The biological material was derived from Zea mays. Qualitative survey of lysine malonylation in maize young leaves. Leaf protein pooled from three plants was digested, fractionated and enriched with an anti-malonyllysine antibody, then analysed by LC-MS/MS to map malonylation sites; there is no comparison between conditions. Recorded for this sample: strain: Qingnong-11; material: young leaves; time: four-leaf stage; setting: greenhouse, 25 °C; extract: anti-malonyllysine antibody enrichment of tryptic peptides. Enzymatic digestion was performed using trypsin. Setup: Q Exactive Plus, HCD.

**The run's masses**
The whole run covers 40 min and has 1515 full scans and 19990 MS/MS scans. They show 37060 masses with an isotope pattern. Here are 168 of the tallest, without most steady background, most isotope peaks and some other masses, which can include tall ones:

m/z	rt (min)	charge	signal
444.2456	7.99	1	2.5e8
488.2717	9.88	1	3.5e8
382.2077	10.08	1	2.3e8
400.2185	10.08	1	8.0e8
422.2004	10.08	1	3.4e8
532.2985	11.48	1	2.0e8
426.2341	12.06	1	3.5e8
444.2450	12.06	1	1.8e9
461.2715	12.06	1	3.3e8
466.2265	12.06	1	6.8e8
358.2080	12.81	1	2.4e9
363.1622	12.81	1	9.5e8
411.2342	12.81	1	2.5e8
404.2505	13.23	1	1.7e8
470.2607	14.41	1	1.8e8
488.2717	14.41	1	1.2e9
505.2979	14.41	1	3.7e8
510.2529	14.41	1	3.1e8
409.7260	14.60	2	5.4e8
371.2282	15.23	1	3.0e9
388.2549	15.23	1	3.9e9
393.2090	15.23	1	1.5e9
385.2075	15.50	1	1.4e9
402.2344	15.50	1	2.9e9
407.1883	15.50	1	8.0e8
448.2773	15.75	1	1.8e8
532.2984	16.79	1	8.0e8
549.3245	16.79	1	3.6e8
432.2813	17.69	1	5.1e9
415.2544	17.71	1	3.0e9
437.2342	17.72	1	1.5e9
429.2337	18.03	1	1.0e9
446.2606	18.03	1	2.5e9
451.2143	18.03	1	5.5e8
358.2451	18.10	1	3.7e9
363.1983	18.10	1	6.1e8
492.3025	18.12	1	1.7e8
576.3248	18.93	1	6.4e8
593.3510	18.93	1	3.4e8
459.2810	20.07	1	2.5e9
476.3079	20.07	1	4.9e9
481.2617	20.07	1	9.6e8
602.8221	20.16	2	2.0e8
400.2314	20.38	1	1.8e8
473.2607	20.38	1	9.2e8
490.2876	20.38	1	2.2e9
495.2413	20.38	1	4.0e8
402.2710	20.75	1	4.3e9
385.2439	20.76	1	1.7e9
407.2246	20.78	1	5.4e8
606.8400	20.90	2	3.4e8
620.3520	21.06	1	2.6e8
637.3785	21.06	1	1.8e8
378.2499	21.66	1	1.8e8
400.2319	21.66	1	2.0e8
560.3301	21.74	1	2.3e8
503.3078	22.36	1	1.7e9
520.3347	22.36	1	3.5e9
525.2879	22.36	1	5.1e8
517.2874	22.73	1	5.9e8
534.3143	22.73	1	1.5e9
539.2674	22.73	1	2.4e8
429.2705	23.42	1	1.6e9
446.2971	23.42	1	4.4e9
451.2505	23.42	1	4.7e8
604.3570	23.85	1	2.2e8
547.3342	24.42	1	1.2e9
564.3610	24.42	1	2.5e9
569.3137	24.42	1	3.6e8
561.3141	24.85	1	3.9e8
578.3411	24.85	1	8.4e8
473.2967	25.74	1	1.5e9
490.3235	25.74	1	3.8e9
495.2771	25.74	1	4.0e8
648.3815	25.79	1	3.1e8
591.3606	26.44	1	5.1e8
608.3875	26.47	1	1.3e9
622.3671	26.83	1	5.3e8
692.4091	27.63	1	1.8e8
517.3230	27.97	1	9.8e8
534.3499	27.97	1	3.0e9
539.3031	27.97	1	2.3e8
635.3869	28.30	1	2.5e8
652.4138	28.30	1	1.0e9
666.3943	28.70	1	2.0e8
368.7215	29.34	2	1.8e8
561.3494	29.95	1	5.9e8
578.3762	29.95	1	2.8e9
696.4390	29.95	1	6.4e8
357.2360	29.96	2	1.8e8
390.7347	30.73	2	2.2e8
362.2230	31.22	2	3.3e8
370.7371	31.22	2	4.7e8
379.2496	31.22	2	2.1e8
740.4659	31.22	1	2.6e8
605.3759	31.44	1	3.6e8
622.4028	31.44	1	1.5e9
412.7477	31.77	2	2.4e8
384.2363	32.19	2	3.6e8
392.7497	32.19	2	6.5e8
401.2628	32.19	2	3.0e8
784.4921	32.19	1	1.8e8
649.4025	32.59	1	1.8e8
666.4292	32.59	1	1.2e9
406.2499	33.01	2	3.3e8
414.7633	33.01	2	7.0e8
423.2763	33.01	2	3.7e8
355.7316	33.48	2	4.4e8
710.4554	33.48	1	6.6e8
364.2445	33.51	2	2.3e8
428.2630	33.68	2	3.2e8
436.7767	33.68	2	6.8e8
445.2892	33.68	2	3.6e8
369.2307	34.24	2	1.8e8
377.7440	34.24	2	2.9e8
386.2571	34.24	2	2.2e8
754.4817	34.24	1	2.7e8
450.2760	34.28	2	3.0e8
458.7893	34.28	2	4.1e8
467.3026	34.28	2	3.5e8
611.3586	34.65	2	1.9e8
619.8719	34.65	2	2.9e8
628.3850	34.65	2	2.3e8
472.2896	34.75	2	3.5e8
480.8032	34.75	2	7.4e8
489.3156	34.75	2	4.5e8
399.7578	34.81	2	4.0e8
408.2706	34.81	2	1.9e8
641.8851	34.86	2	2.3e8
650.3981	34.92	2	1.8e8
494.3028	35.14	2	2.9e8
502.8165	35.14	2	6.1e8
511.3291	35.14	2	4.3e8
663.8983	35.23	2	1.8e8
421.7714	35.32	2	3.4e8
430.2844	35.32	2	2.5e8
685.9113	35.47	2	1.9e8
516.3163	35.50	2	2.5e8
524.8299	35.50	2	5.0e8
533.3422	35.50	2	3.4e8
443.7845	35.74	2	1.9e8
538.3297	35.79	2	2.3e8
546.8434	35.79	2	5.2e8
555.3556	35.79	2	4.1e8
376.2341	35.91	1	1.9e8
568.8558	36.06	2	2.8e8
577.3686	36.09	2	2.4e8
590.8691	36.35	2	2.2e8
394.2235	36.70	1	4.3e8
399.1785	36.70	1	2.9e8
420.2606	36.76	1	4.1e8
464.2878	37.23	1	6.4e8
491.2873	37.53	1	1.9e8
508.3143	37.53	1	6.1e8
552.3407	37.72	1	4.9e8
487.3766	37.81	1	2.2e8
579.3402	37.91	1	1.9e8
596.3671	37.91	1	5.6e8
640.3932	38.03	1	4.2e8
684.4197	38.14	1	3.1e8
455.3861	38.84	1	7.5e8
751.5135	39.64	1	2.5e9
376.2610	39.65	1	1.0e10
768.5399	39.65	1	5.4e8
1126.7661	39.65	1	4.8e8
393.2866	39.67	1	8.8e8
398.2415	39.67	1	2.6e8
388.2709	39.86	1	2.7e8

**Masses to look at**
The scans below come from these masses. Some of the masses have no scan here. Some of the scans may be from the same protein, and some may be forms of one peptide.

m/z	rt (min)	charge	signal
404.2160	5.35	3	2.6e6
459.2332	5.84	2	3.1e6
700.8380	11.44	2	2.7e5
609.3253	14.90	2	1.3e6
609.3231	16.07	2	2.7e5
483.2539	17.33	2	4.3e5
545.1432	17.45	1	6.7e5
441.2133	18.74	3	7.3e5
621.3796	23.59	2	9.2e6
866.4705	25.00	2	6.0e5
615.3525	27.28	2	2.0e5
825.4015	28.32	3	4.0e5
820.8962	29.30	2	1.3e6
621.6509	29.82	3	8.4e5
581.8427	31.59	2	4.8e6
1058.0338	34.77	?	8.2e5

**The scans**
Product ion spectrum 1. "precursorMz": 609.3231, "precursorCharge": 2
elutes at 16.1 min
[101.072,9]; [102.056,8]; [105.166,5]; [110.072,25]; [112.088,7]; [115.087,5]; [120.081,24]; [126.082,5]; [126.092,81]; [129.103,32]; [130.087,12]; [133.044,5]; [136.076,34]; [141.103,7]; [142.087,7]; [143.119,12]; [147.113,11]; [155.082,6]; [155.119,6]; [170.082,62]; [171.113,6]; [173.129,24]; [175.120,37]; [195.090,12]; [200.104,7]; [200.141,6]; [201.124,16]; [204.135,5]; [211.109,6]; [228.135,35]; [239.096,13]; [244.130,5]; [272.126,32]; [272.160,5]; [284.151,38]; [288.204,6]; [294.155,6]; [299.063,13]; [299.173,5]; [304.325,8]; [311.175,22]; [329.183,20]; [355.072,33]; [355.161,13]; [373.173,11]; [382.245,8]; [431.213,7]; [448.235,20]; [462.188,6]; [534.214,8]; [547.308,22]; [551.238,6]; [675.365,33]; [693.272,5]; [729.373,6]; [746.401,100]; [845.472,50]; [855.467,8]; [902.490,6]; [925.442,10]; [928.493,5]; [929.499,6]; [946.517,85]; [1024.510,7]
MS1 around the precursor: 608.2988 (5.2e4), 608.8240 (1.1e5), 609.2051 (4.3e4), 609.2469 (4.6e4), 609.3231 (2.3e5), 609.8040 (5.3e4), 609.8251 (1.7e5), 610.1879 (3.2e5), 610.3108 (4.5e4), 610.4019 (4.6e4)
First choice: GK(+86.00)TVAQVC(+57.02)LR (confidence 50%) or GK(+86.00)TVAQVC(+57.02)IR (confidence 50%)
I/L variants: identical fragment masses.
From: Deoxymugineic acid synthase 1 (DMAS1, B4F9A4)
Peak labels (top candidate): 101.072: immonium Q, 112.088: immonium R-NH3, 133.044: immonium C(cam), 175.120: y1, 244.130: a2, 272.126: b2, 272.160: int. TVA, 288.204: y2, 299.173: int. VAQ, 355.161: b3-H2O, 373.173: b3, 431.213: y3-NH3, 448.235: y3, 547.308: y4, 675.365: y5, 729.373: y6-NH3, 746.401: y6, 845.472: y7, 929.499: y8-NH3, 946.517: y8

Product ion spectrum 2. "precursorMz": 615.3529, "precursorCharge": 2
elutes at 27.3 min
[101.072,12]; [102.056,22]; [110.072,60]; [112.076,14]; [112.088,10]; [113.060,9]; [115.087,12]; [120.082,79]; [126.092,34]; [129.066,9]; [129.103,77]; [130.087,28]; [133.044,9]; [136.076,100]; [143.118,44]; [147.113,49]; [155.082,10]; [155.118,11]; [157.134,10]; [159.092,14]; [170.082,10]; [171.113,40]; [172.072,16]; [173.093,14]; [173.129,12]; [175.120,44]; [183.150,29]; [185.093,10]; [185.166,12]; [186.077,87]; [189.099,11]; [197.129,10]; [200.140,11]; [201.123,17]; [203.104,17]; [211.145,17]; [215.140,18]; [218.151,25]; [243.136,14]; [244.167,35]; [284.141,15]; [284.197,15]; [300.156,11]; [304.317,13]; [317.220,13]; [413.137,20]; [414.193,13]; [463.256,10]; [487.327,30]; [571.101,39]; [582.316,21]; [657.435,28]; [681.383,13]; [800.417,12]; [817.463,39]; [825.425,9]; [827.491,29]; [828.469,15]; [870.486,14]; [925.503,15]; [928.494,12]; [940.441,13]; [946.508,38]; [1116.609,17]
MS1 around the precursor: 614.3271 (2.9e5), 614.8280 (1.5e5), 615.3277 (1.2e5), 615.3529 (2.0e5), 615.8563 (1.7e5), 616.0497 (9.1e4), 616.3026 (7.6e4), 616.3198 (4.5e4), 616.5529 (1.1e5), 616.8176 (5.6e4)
First choice: LGIEC(+57.02)GIGLVAK (confidence 99%)
From: Protein RETICULATA-RELATED 4 chloroplastic (LOC100275802, A0A1D6N0R5)
Peak labels: 102.056: immonium E, 129.103: y1-H2O, 130.087: y1-NH3, 133.044: immonium C(cam), 143.118: a2, 147.113: y1, 171.113: b2, 200.140: y2-H2O, 201.123: y2-NH3, 218.151: y2, 284.197: b3, 300.156: int. GIE, 317.220: y3, 487.327: y5, 657.435: y7, 817.463: y8, 928.494: y9-H2O, 946.508: y9, 1116.609: y11

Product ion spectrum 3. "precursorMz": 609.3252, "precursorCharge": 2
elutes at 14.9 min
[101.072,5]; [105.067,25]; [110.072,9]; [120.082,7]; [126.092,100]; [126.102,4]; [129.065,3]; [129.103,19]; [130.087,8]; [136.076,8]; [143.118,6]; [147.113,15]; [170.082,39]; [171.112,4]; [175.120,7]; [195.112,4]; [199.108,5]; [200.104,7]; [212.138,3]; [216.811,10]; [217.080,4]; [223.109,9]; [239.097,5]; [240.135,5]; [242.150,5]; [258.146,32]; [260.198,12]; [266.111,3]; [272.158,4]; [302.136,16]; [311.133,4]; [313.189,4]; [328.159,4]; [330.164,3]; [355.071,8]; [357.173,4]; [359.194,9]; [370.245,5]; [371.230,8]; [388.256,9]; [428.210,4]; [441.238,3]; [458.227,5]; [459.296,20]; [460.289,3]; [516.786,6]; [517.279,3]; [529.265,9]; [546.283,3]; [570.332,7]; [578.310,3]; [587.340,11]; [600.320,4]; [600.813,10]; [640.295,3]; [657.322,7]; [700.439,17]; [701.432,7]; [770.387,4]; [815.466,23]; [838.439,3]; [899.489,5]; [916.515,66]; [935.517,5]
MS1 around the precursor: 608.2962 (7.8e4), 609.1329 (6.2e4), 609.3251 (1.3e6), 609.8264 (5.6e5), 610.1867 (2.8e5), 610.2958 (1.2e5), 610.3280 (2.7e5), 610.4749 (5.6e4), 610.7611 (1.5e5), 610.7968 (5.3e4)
First choice: SK(+86.00)TDLQAQLK (confidence 99%)
From: 60S ribosomal protein L35-4 (RPL35D_0, A0A8J8YFE1)
Peak labels: 101.072: immonium Q, 129.103: y1-H2O, 130.087: y1-NH3, 147.113: y1, 260.198: y2, 302.136: b2, 313.189: int. LQA, 328.159: int. QAQ, 330.164: int. TDL, 357.173: int. DLQ, 370.245: y3-H2O, 371.230: y3-NH3, 388.256: y3, 428.210: int. DLQA, 458.227: int. TDLQ, 459.296: y4, 570.332: y5-NH3, 600.320: precursor-H2O++, 600.813: precursor-NH3++, 700.439: y6, 701.432: y6 isotope, 815.466: y7, 899.489: y8-NH3, 916.515: y8

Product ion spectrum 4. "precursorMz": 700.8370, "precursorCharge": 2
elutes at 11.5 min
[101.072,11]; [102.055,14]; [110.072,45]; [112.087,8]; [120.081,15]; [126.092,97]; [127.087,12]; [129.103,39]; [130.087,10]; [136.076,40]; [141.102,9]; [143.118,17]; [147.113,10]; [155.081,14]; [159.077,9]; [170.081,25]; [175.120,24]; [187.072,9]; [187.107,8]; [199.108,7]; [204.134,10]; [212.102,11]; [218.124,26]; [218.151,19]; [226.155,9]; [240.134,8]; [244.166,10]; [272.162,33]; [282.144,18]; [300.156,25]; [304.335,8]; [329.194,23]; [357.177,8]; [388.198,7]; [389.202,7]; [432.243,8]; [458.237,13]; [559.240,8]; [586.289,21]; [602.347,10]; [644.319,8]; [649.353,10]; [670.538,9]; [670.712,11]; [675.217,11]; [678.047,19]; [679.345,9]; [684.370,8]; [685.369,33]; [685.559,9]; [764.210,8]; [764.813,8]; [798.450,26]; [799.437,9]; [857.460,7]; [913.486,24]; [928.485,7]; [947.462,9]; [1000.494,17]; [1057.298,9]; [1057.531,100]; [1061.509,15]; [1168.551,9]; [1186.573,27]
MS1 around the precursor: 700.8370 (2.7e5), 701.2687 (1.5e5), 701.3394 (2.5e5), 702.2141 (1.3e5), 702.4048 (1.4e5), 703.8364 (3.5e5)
First choice: K(+86.00)EGSDIVQEGPR (confidence 99%)
From: PGR5-like protein 1A, chloroplastic (Zm00014a_027975, A0A3L6E0Z9)
Peak labels: 101.072: immonium Q, 102.055: immonium E, 112.087: immonium R-NH3, 175.120: y1, 187.107: a1, 329.194: y3, 357.177: int. VQE, 458.237: y4, 586.289: y5, 685.369: y6, 798.450: y7, 913.486: y8, 1000.494: y9, 1057.531: y10, 1168.551: y11-H2O, 1186.573: y11

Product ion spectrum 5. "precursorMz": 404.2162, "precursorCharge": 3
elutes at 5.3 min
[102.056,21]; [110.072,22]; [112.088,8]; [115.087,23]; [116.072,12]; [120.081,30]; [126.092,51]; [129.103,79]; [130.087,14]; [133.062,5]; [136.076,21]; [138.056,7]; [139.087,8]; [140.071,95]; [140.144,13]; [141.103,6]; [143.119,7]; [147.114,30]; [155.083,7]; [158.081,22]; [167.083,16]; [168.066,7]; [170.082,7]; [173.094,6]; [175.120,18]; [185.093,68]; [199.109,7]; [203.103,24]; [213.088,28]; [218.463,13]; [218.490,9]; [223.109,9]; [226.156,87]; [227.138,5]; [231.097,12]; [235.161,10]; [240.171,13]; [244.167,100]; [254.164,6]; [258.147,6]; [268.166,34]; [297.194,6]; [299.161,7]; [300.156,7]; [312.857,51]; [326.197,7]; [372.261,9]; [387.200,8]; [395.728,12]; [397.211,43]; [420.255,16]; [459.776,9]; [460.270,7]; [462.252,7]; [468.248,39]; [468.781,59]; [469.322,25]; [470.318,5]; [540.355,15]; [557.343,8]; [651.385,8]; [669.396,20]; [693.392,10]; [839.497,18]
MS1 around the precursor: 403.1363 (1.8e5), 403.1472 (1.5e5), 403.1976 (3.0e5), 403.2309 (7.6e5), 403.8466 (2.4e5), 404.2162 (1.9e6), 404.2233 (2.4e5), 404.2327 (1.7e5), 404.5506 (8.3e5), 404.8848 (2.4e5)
First choice: ETPK(+86.00)EAPKPK (confidence 95%)
From: Elongation factor 1-gamma 2 (Zm00014a_005215, A0A8J8YNG9)
Peak labels: 102.056: a1, 129.103: y1-H2O, 130.087: y1-NH3, 147.114: y1, 203.103: a2, 213.088: b2-H2O, 226.156: y2-H2O, 227.138: y2-NH3, 231.097: b2, 235.161: y4++, 244.167: y2, 297.194: int. APK, 300.156: a3, 326.197: y6-H2O++, 372.261: y3, 469.322: y4, 470.318: y4 isotope, 540.355: y5, 651.385: y6-H2O, 669.396: y6

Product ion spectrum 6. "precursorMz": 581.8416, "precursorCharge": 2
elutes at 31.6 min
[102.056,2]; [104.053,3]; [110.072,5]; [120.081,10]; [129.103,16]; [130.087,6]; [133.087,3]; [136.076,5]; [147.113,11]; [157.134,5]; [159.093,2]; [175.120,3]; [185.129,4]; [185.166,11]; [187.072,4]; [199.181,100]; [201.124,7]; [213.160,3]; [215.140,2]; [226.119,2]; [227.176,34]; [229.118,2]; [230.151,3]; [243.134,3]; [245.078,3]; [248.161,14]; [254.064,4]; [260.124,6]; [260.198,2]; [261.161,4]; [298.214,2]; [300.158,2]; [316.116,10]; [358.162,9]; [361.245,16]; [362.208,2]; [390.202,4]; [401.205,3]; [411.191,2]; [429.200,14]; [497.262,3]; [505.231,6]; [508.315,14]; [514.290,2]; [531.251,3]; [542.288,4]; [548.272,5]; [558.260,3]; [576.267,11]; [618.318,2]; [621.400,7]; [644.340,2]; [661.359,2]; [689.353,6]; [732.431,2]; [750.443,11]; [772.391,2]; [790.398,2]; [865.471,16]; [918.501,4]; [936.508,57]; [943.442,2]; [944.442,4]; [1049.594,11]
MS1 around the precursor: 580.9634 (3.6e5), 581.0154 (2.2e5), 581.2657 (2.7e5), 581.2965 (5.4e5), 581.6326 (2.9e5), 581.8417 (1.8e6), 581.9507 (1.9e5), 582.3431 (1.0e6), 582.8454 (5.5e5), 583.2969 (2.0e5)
First choice: LLADELFLTK (confidence 99%)
From: Protein RETICULATA-RELATED 4 chloroplastic (LOC100275802, A0A1D6N0R5)
Peak labels: 102.056: immonium E, 120.081: immonium F, 129.103: y1-H2O, 130.087: y1-NH3, 147.113: y1, 157.134: int. LA-CO, 185.129: int. LA, 187.072: int. AD, 199.181: a2, 215.140: int. LT, 227.176: b2, 230.151: y2-H2O, 243.134: int. EL, 245.078: int. DE, 248.161: y2, 261.161: int. LF, 298.214: b3, 300.158: int. LAD, 316.116: int. ADE, 358.162: int. DEL, 361.245: y3, 362.208: int. FLT, 390.202: int. ELF, 429.200: int. LADE, 505.231: int. DELF, 508.315: y4, 514.290: a5, 542.288: b5, 621.400: y5, 732.431: y6-H2O, 750.443: y6, 865.471: y7, 918.501: y8-H2O, 936.508: y8, 1049.594: y9

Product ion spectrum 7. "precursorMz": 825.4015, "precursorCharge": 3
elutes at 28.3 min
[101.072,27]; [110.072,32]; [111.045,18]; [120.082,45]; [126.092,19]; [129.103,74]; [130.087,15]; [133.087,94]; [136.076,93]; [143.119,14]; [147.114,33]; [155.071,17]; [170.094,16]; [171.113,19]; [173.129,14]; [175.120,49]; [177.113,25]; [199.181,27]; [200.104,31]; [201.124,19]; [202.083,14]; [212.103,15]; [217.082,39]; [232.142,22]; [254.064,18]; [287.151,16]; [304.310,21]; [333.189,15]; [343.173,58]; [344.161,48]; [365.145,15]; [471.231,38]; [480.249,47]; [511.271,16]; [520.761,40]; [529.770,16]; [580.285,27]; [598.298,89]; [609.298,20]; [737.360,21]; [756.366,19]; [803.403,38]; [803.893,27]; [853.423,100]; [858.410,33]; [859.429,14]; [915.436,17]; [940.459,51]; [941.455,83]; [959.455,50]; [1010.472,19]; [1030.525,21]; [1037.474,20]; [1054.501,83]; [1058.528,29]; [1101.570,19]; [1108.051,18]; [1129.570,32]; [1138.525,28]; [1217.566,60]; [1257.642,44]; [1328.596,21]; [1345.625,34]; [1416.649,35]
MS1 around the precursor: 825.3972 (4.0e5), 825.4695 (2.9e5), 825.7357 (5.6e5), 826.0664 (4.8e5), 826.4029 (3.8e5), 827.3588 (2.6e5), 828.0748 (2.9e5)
First choice: RADPASPYTVAQYNSPFEFTGR (confidence 99%)
From: Heme-binding protein 2 (HEBP2_1, A0A3L6FJC6)
Peak labels: 101.072: immonium Q, 120.082: immonium F, 136.076: immonium Y, 143.119: int. VA-CO, 171.113: int. VA, 173.129: int. TV-CO, 175.120: y1, 200.104: int. AQ, 201.124: int. TV, 202.083: int. NS, 212.103: b4-NH3++, 232.142: y2, 333.189: y3, 343.173: b3, 365.145: int. YNS, 471.231: b9-H2O++, 511.271: b5, 520.761: b10-H2O++, 529.770: b10++, 580.285: b6-H2O, 598.298: b6, 609.298: y5, 756.366: y6, 853.423: y7, 858.410: b8, 940.459: y8, 941.455: b9-H2O, 959.455: b9, 1030.525: a10, 1037.474: y9-NH3, 1054.501: y9, 1058.528: b10, 1101.570: a11, 1129.570: b11, 1217.566: y10, 1257.642: b12, 1328.596: y11-NH3, 1345.625: y11, 1416.649: y12

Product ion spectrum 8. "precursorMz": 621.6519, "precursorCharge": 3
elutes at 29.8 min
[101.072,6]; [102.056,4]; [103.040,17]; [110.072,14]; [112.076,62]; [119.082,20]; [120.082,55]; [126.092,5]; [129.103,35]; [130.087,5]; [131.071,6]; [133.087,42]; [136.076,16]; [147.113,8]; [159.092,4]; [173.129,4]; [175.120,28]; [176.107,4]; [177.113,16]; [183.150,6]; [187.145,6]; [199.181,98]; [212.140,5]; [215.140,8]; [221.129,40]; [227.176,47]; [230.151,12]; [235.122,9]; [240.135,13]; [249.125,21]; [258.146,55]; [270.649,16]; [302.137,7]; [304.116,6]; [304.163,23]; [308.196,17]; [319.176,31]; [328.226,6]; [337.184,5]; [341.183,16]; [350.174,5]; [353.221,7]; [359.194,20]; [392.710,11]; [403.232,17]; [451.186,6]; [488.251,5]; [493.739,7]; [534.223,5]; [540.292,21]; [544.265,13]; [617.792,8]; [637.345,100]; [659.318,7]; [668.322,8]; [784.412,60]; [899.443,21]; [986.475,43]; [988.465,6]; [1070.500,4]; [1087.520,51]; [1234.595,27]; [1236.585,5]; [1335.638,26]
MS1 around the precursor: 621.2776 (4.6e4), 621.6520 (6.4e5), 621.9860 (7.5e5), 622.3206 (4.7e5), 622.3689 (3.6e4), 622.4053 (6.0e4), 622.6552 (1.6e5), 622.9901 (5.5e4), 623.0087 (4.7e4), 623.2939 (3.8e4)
First choice: ILTK(+86.00)SFTSDFPHVER (confidence 99%)
From: Elongation factor 1-gamma 2 (Zm00014a_005215, A0A8J8YNG9)
Peak labels: 102.056: immonium E, 110.072: immonium H, 120.082: immonium F, 175.120: y1, 187.145: int. LT-CO, 199.181: a2, 215.140: int. LT, 221.129: int. FT-CO, 227.176: b2, 235.122: int. PH, 249.125: int. FT, 270.649: y4++, 302.137: int. K(+86.00)S, 304.116: int. TSD, 304.163: y2, 319.176: y5++, 328.226: b3, 392.710: y6++, 403.232: y3, 451.186: int. FTSD, 493.739: y8++, 540.292: y4, 544.265: y9++, 637.345: y5, 784.412: y6, 899.443: y7, 986.475: y8, 1070.500: y9-NH3, 1087.520: y9, 1234.595: y10

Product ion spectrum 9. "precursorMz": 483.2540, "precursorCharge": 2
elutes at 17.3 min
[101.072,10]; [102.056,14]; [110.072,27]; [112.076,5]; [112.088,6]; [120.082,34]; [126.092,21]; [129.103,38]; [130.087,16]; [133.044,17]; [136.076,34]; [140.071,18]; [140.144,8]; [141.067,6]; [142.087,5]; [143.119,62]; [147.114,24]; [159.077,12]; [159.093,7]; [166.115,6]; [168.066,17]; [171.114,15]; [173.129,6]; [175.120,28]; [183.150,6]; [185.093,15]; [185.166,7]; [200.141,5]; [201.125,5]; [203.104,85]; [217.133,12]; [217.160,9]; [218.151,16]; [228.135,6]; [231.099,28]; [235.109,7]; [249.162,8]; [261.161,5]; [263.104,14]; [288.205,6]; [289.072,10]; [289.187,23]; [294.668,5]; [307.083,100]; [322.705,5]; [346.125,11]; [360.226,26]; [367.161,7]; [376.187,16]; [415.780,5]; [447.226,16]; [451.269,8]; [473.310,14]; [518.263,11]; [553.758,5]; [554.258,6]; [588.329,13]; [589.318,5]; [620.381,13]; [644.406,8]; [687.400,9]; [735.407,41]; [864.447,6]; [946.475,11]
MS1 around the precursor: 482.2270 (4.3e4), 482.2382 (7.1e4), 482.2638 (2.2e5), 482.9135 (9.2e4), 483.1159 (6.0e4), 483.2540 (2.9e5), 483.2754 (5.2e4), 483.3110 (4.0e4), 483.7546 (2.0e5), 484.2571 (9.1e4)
First choice: TEDFLAAAK (confidence 99%)
From: Aconitase/3-isopropylmalate dehydratase large subunit alpha/beta/alpha domain-containing protein (Zm00014a_020234, A0A3L6F517)
Peak labels: 102.056: immonium E, 120.082: immonium F, 129.103: y1-H2O, 130.087: y1-NH3, 147.114: y1, 200.141: y2-H2O, 201.125: y2-NH3, 203.104: a2, 218.151: y2, 231.099: b2, 289.187: y3, 346.125: b3, 360.226: y4, 376.187: int. DFL, 447.226: int. DFLA, 473.310: y5, 620.381: y6, 735.407: y7, 864.447: y8

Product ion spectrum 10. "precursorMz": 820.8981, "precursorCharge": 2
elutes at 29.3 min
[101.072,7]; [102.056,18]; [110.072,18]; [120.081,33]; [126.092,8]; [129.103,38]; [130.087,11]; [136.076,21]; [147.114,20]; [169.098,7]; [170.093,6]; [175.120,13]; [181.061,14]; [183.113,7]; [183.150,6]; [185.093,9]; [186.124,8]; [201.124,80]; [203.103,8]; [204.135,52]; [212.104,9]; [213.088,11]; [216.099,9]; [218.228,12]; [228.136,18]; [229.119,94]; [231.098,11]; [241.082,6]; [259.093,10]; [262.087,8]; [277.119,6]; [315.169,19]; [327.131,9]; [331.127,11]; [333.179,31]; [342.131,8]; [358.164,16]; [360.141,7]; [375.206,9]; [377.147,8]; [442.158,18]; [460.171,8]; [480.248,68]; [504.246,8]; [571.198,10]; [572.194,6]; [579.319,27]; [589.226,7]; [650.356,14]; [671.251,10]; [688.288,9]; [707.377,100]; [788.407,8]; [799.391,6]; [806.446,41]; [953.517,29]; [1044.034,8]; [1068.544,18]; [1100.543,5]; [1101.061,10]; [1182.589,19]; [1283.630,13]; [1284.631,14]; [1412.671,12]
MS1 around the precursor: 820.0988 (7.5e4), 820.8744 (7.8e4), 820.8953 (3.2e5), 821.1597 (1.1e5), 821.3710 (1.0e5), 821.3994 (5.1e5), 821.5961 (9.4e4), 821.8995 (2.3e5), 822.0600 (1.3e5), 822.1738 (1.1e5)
First choice: VEETNDFVGAVFEGK (confidence 99%)
From: Large ribosomal subunit protein uL10c (RPL10_2, A0A8J8Y1F2)
Peak labels: 102.056: immonium E, 120.081: immonium F, 129.103: y1-H2O, 130.087: y1-NH3, 147.114: y1, 186.124: y2-H2O, 201.124: a2, 203.103: int. ET-CO, 204.135: y2, 213.088: int. ET-H2O, 216.099: int. TN, 228.136: int. VGA, 229.119: b2, 231.098: int. ET, 241.082: int. EE-H2O, 259.093: int. EE, 277.119: int. FE, 315.169: y3-H2O, 331.127: int. TND, 333.179: y3, 342.131: int. EET-H2O, 358.164: b3, 360.141: int. EET, 375.206: int. FVGA, 377.147: int. NDF, 460.171: int. ETND, 480.248: y4, 579.319: y5, 650.356: y6, 671.251: b6-NH3, 688.288: b6, 707.377: y7, 806.446: y8, 953.517: y9, 1068.544: y10, 1182.589: y11, 1283.630: y12, 1284.631: y12 isotope, 1412.671: y13

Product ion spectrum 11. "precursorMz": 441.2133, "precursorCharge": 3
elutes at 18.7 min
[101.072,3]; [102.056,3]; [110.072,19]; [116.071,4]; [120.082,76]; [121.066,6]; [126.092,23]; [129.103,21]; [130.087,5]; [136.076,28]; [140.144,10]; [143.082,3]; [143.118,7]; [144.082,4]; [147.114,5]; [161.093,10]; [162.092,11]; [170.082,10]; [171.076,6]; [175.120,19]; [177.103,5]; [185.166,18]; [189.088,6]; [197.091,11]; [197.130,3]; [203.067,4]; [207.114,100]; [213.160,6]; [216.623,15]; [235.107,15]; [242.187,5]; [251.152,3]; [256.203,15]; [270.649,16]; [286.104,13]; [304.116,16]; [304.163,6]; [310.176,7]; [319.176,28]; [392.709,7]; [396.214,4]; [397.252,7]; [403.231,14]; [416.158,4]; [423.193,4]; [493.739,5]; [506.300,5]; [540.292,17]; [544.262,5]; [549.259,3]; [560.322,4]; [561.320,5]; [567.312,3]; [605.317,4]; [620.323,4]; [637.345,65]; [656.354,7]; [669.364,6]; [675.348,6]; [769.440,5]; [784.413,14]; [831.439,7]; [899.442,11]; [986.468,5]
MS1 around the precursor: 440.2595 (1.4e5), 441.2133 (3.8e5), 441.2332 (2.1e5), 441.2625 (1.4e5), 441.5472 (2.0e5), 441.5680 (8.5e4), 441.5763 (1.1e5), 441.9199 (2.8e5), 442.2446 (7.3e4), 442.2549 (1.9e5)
Against scan 8, the neutral mass is about 541.32 Da lighter. The peaks in common include scan 8's y5, y5++, y6, y6++, y7, y8, y8++ and y9++.
First choice: SFTSDFPHVER (confidence 99%)
From: Elongation factor 1-gamma 2 (Zm00014a_005215, A0A8J8YNG9)
Peak labels: 102.056: immonium E, 110.072: immonium H, 120.082: immonium F, 161.093: int. TS-CO, 171.076: int. TS-H2O, 175.120: y1, 189.088: int. TS, 203.067: int. SD, 207.114: a2, 235.107: b2, 270.649: y4++, 286.104: int. TSD-H2O, 304.116: int. TSD, 304.163: y2, 319.176: y5++, 392.709: y6++, 403.231: y3, 423.193: b4, 493.739: y8++, 540.292: y4, 544.262: y9++, 620.323: y5-NH3, 637.345: y5, 784.413: y6, 899.442: y7, 986.468: y8

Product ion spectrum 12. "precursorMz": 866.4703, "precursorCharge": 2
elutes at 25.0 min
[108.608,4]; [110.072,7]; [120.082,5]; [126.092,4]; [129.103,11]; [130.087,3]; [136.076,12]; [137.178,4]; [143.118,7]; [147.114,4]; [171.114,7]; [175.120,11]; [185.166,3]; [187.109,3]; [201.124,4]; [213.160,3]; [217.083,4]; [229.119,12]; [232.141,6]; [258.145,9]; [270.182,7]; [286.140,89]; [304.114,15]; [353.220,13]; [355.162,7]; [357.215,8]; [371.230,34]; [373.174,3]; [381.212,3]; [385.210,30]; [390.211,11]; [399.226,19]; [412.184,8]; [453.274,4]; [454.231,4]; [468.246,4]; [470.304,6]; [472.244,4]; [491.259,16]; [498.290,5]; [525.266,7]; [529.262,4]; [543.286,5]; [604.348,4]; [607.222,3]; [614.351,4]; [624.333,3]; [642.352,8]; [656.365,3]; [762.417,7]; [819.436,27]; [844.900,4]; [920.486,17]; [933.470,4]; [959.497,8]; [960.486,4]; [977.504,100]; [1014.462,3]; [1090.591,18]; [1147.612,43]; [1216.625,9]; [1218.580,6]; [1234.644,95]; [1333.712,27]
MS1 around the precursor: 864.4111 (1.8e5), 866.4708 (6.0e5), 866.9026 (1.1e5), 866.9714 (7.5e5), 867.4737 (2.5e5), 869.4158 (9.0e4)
First choice: IDGLVSGIGTGGTITGTGR (confidence 99%)
From: Cysteine synthase (P80608)
Peak labels: 143.118: int. GL-CO, 171.114: int. GL, 175.120: y1, 185.166: int. LV-CO, 187.109: int. VS, 201.124: a2, 213.160: int. LV, 229.119: b2, 232.141: y2, 258.145: a3, 270.182: int. GLV, 286.140: b3, 357.215: int. GLVS, 371.230: a4, 381.212: b4-H2O, 385.210: int. DGLV, 390.211: y4, 399.226: b4, 470.304: a5, 491.259: y5, 498.290: b5, 604.348: y6, 614.351: a7, 624.333: b7-H2O, 642.352: b7, 762.417: y8, 819.436: y9, 920.486: y10, 959.497: y11-H2O, 960.486: y11-NH3, 977.504: y11, 1090.591: y12, 1147.612: y13, 1216.625: y14-H2O, 1234.644: y14, 1333.712: y15

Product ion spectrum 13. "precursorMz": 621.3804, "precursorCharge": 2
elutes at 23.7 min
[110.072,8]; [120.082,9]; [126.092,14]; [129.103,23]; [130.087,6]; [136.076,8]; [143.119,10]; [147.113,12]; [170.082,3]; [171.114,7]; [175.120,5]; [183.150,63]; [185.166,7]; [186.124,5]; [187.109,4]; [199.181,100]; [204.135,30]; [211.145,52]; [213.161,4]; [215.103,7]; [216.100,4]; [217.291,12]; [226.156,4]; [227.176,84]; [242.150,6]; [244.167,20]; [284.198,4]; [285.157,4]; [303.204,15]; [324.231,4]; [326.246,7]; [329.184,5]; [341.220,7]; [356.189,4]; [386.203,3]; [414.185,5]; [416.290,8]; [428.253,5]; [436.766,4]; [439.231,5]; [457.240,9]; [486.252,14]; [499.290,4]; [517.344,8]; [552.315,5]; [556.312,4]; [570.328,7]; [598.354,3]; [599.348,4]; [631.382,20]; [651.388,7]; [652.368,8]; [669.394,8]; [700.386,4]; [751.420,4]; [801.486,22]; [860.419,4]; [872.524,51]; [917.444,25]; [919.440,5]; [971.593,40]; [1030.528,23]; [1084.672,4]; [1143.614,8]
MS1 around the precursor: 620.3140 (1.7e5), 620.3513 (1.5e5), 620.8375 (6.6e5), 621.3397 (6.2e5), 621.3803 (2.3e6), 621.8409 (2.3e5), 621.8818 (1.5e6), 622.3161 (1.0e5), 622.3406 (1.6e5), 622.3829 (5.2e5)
First choice: LLVAK(+86.00)NTLVGK (confidence 99%)
From: Large ribosomal subunit protein uL10c (RPL10_2, A0A8J8Y1F2)
Peak labels: 129.103: y1-H2O, 130.087: y1-NH3, 147.113: y1, 186.124: y2-H2O, 187.109: y2-NH3, 199.181: a2, 204.135: y2, 227.176: b2, 284.198: int. LVA, 303.204: y3, 326.246: b3, 329.184: int. NTL, 416.290: y4, 428.253: int. NTLV, 499.290: y9-H2O++, 631.382: y6

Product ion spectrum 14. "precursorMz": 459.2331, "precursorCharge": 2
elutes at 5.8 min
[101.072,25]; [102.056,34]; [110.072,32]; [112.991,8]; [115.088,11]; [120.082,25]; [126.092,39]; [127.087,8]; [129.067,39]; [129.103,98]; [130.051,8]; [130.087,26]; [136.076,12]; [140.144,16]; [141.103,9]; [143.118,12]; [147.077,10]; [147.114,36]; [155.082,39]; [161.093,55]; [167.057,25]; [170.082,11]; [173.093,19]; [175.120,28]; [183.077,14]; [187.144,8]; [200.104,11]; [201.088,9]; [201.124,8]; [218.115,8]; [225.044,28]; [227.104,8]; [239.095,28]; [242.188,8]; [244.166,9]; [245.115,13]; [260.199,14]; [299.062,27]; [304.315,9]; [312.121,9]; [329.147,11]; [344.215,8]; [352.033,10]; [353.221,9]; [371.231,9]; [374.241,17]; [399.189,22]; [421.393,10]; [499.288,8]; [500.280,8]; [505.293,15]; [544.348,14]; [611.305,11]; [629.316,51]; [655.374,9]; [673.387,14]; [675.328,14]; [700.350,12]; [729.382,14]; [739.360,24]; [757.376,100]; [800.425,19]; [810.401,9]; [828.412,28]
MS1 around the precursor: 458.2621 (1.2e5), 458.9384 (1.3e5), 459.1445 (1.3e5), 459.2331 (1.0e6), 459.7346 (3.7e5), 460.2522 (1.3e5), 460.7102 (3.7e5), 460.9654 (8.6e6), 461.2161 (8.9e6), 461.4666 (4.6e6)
First choice: KLEEEAGAA (confidence 99%)
From: Large ribosomal subunit protein uL10c (RPL10_2, A0A8J8Y1F2)
Peak labels: 102.056: immonium E, 161.093: y2, 200.104: y3-H2O, 218.115: y3, 242.188: b2, 329.147: int. EAGA, 353.221: b3-H2O, 371.231: b3, 611.305: b5-H2O, 629.316: b5, 700.350: b6, 729.382: a7, 739.360: b7-H2O, 757.376: b7, 800.425: a8, 810.401: b8-H2O, 828.412: b8

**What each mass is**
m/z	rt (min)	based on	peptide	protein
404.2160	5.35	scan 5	ETPK(+86.00)EAPKPK	Elongation factor 1-gamma 2 (A0A8J8YNG9)
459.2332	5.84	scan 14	KLEEEAGAA	Large ribosomal subunit protein uL10c (A0A8J8Y1F2)
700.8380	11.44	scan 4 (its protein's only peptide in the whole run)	K(+86.00)EGSDIVQEGPR	PGR5-like protein 1A, chloroplastic (A0A3L6E0Z9) (rests on one peptide)
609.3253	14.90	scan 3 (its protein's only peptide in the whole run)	SK(+86.00)TDLQAQLK	60S ribosomal protein L35-4 (A0A8J8YFE1) (rests on one peptide)
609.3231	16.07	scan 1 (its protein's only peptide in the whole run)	GK(+86.00)TVAQVC(+57.02)LR (I or L uncertain)	DMAS1 (rests on one peptide)
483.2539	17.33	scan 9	TEDFLAAAK	Aconitase/3-isopropylmalate dehydratase large subunit alpha/beta/alpha domain-containing protein (A0A3L6F517)
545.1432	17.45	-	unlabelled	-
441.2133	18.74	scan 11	SFTSDFPHVER	Elongation factor 1-gamma 2 (A0A8J8YNG9)
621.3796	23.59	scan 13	LLVAK(+86.00)NTLVGK	Large ribosomal subunit protein uL10c (A0A8J8Y1F2)
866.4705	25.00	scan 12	IDGLVSGIGTGGTITGTGR	Cysteine synthase (P80608)
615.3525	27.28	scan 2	LGIEC(+57.02)GIGLVAK	Protein RETICULATA-RELATED 4 chloroplastic (A0A1D6N0R5)
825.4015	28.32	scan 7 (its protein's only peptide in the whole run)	RADPASPYTVAQYNSPFEFTGR	Heme-binding protein 2 (A0A3L6FJC6) (rests on one peptide)
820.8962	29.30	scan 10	VEETNDFVGAVFEGK	Large ribosomal subunit protein uL10c (A0A8J8Y1F2)
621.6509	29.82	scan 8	ILTK(+86.00)SFTSDFPHVER	Elongation factor 1-gamma 2 (A0A8J8YNG9)
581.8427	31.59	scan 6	LLADELFLTK	Protein RETICULATA-RELATED 4 chloroplastic (A0A1D6N0R5)
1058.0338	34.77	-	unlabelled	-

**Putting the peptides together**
- Scans 2 and 6: 2 peptides of Protein RETICULATA-RELATED 4 chloroplastic (LOC100275802, A0A1D6N0R5). These scans cover residues 188-209 of its 415 residues.
- Scans 5, 8 and 11: 3 peptides of Elongation factor 1-gamma 2 (Zm00014a_005215, A0A8J8YNG9). These scans cover residues 174-188 and 233-242 of its 417 residues.
- Scans 10, 13 and 14: 3 peptides of Large ribosomal subunit protein uL10c (RPL10_2, A0A8J8Y1F2). These scans cover residues 91-101, 145-159 and 214-222 of its 222 residues.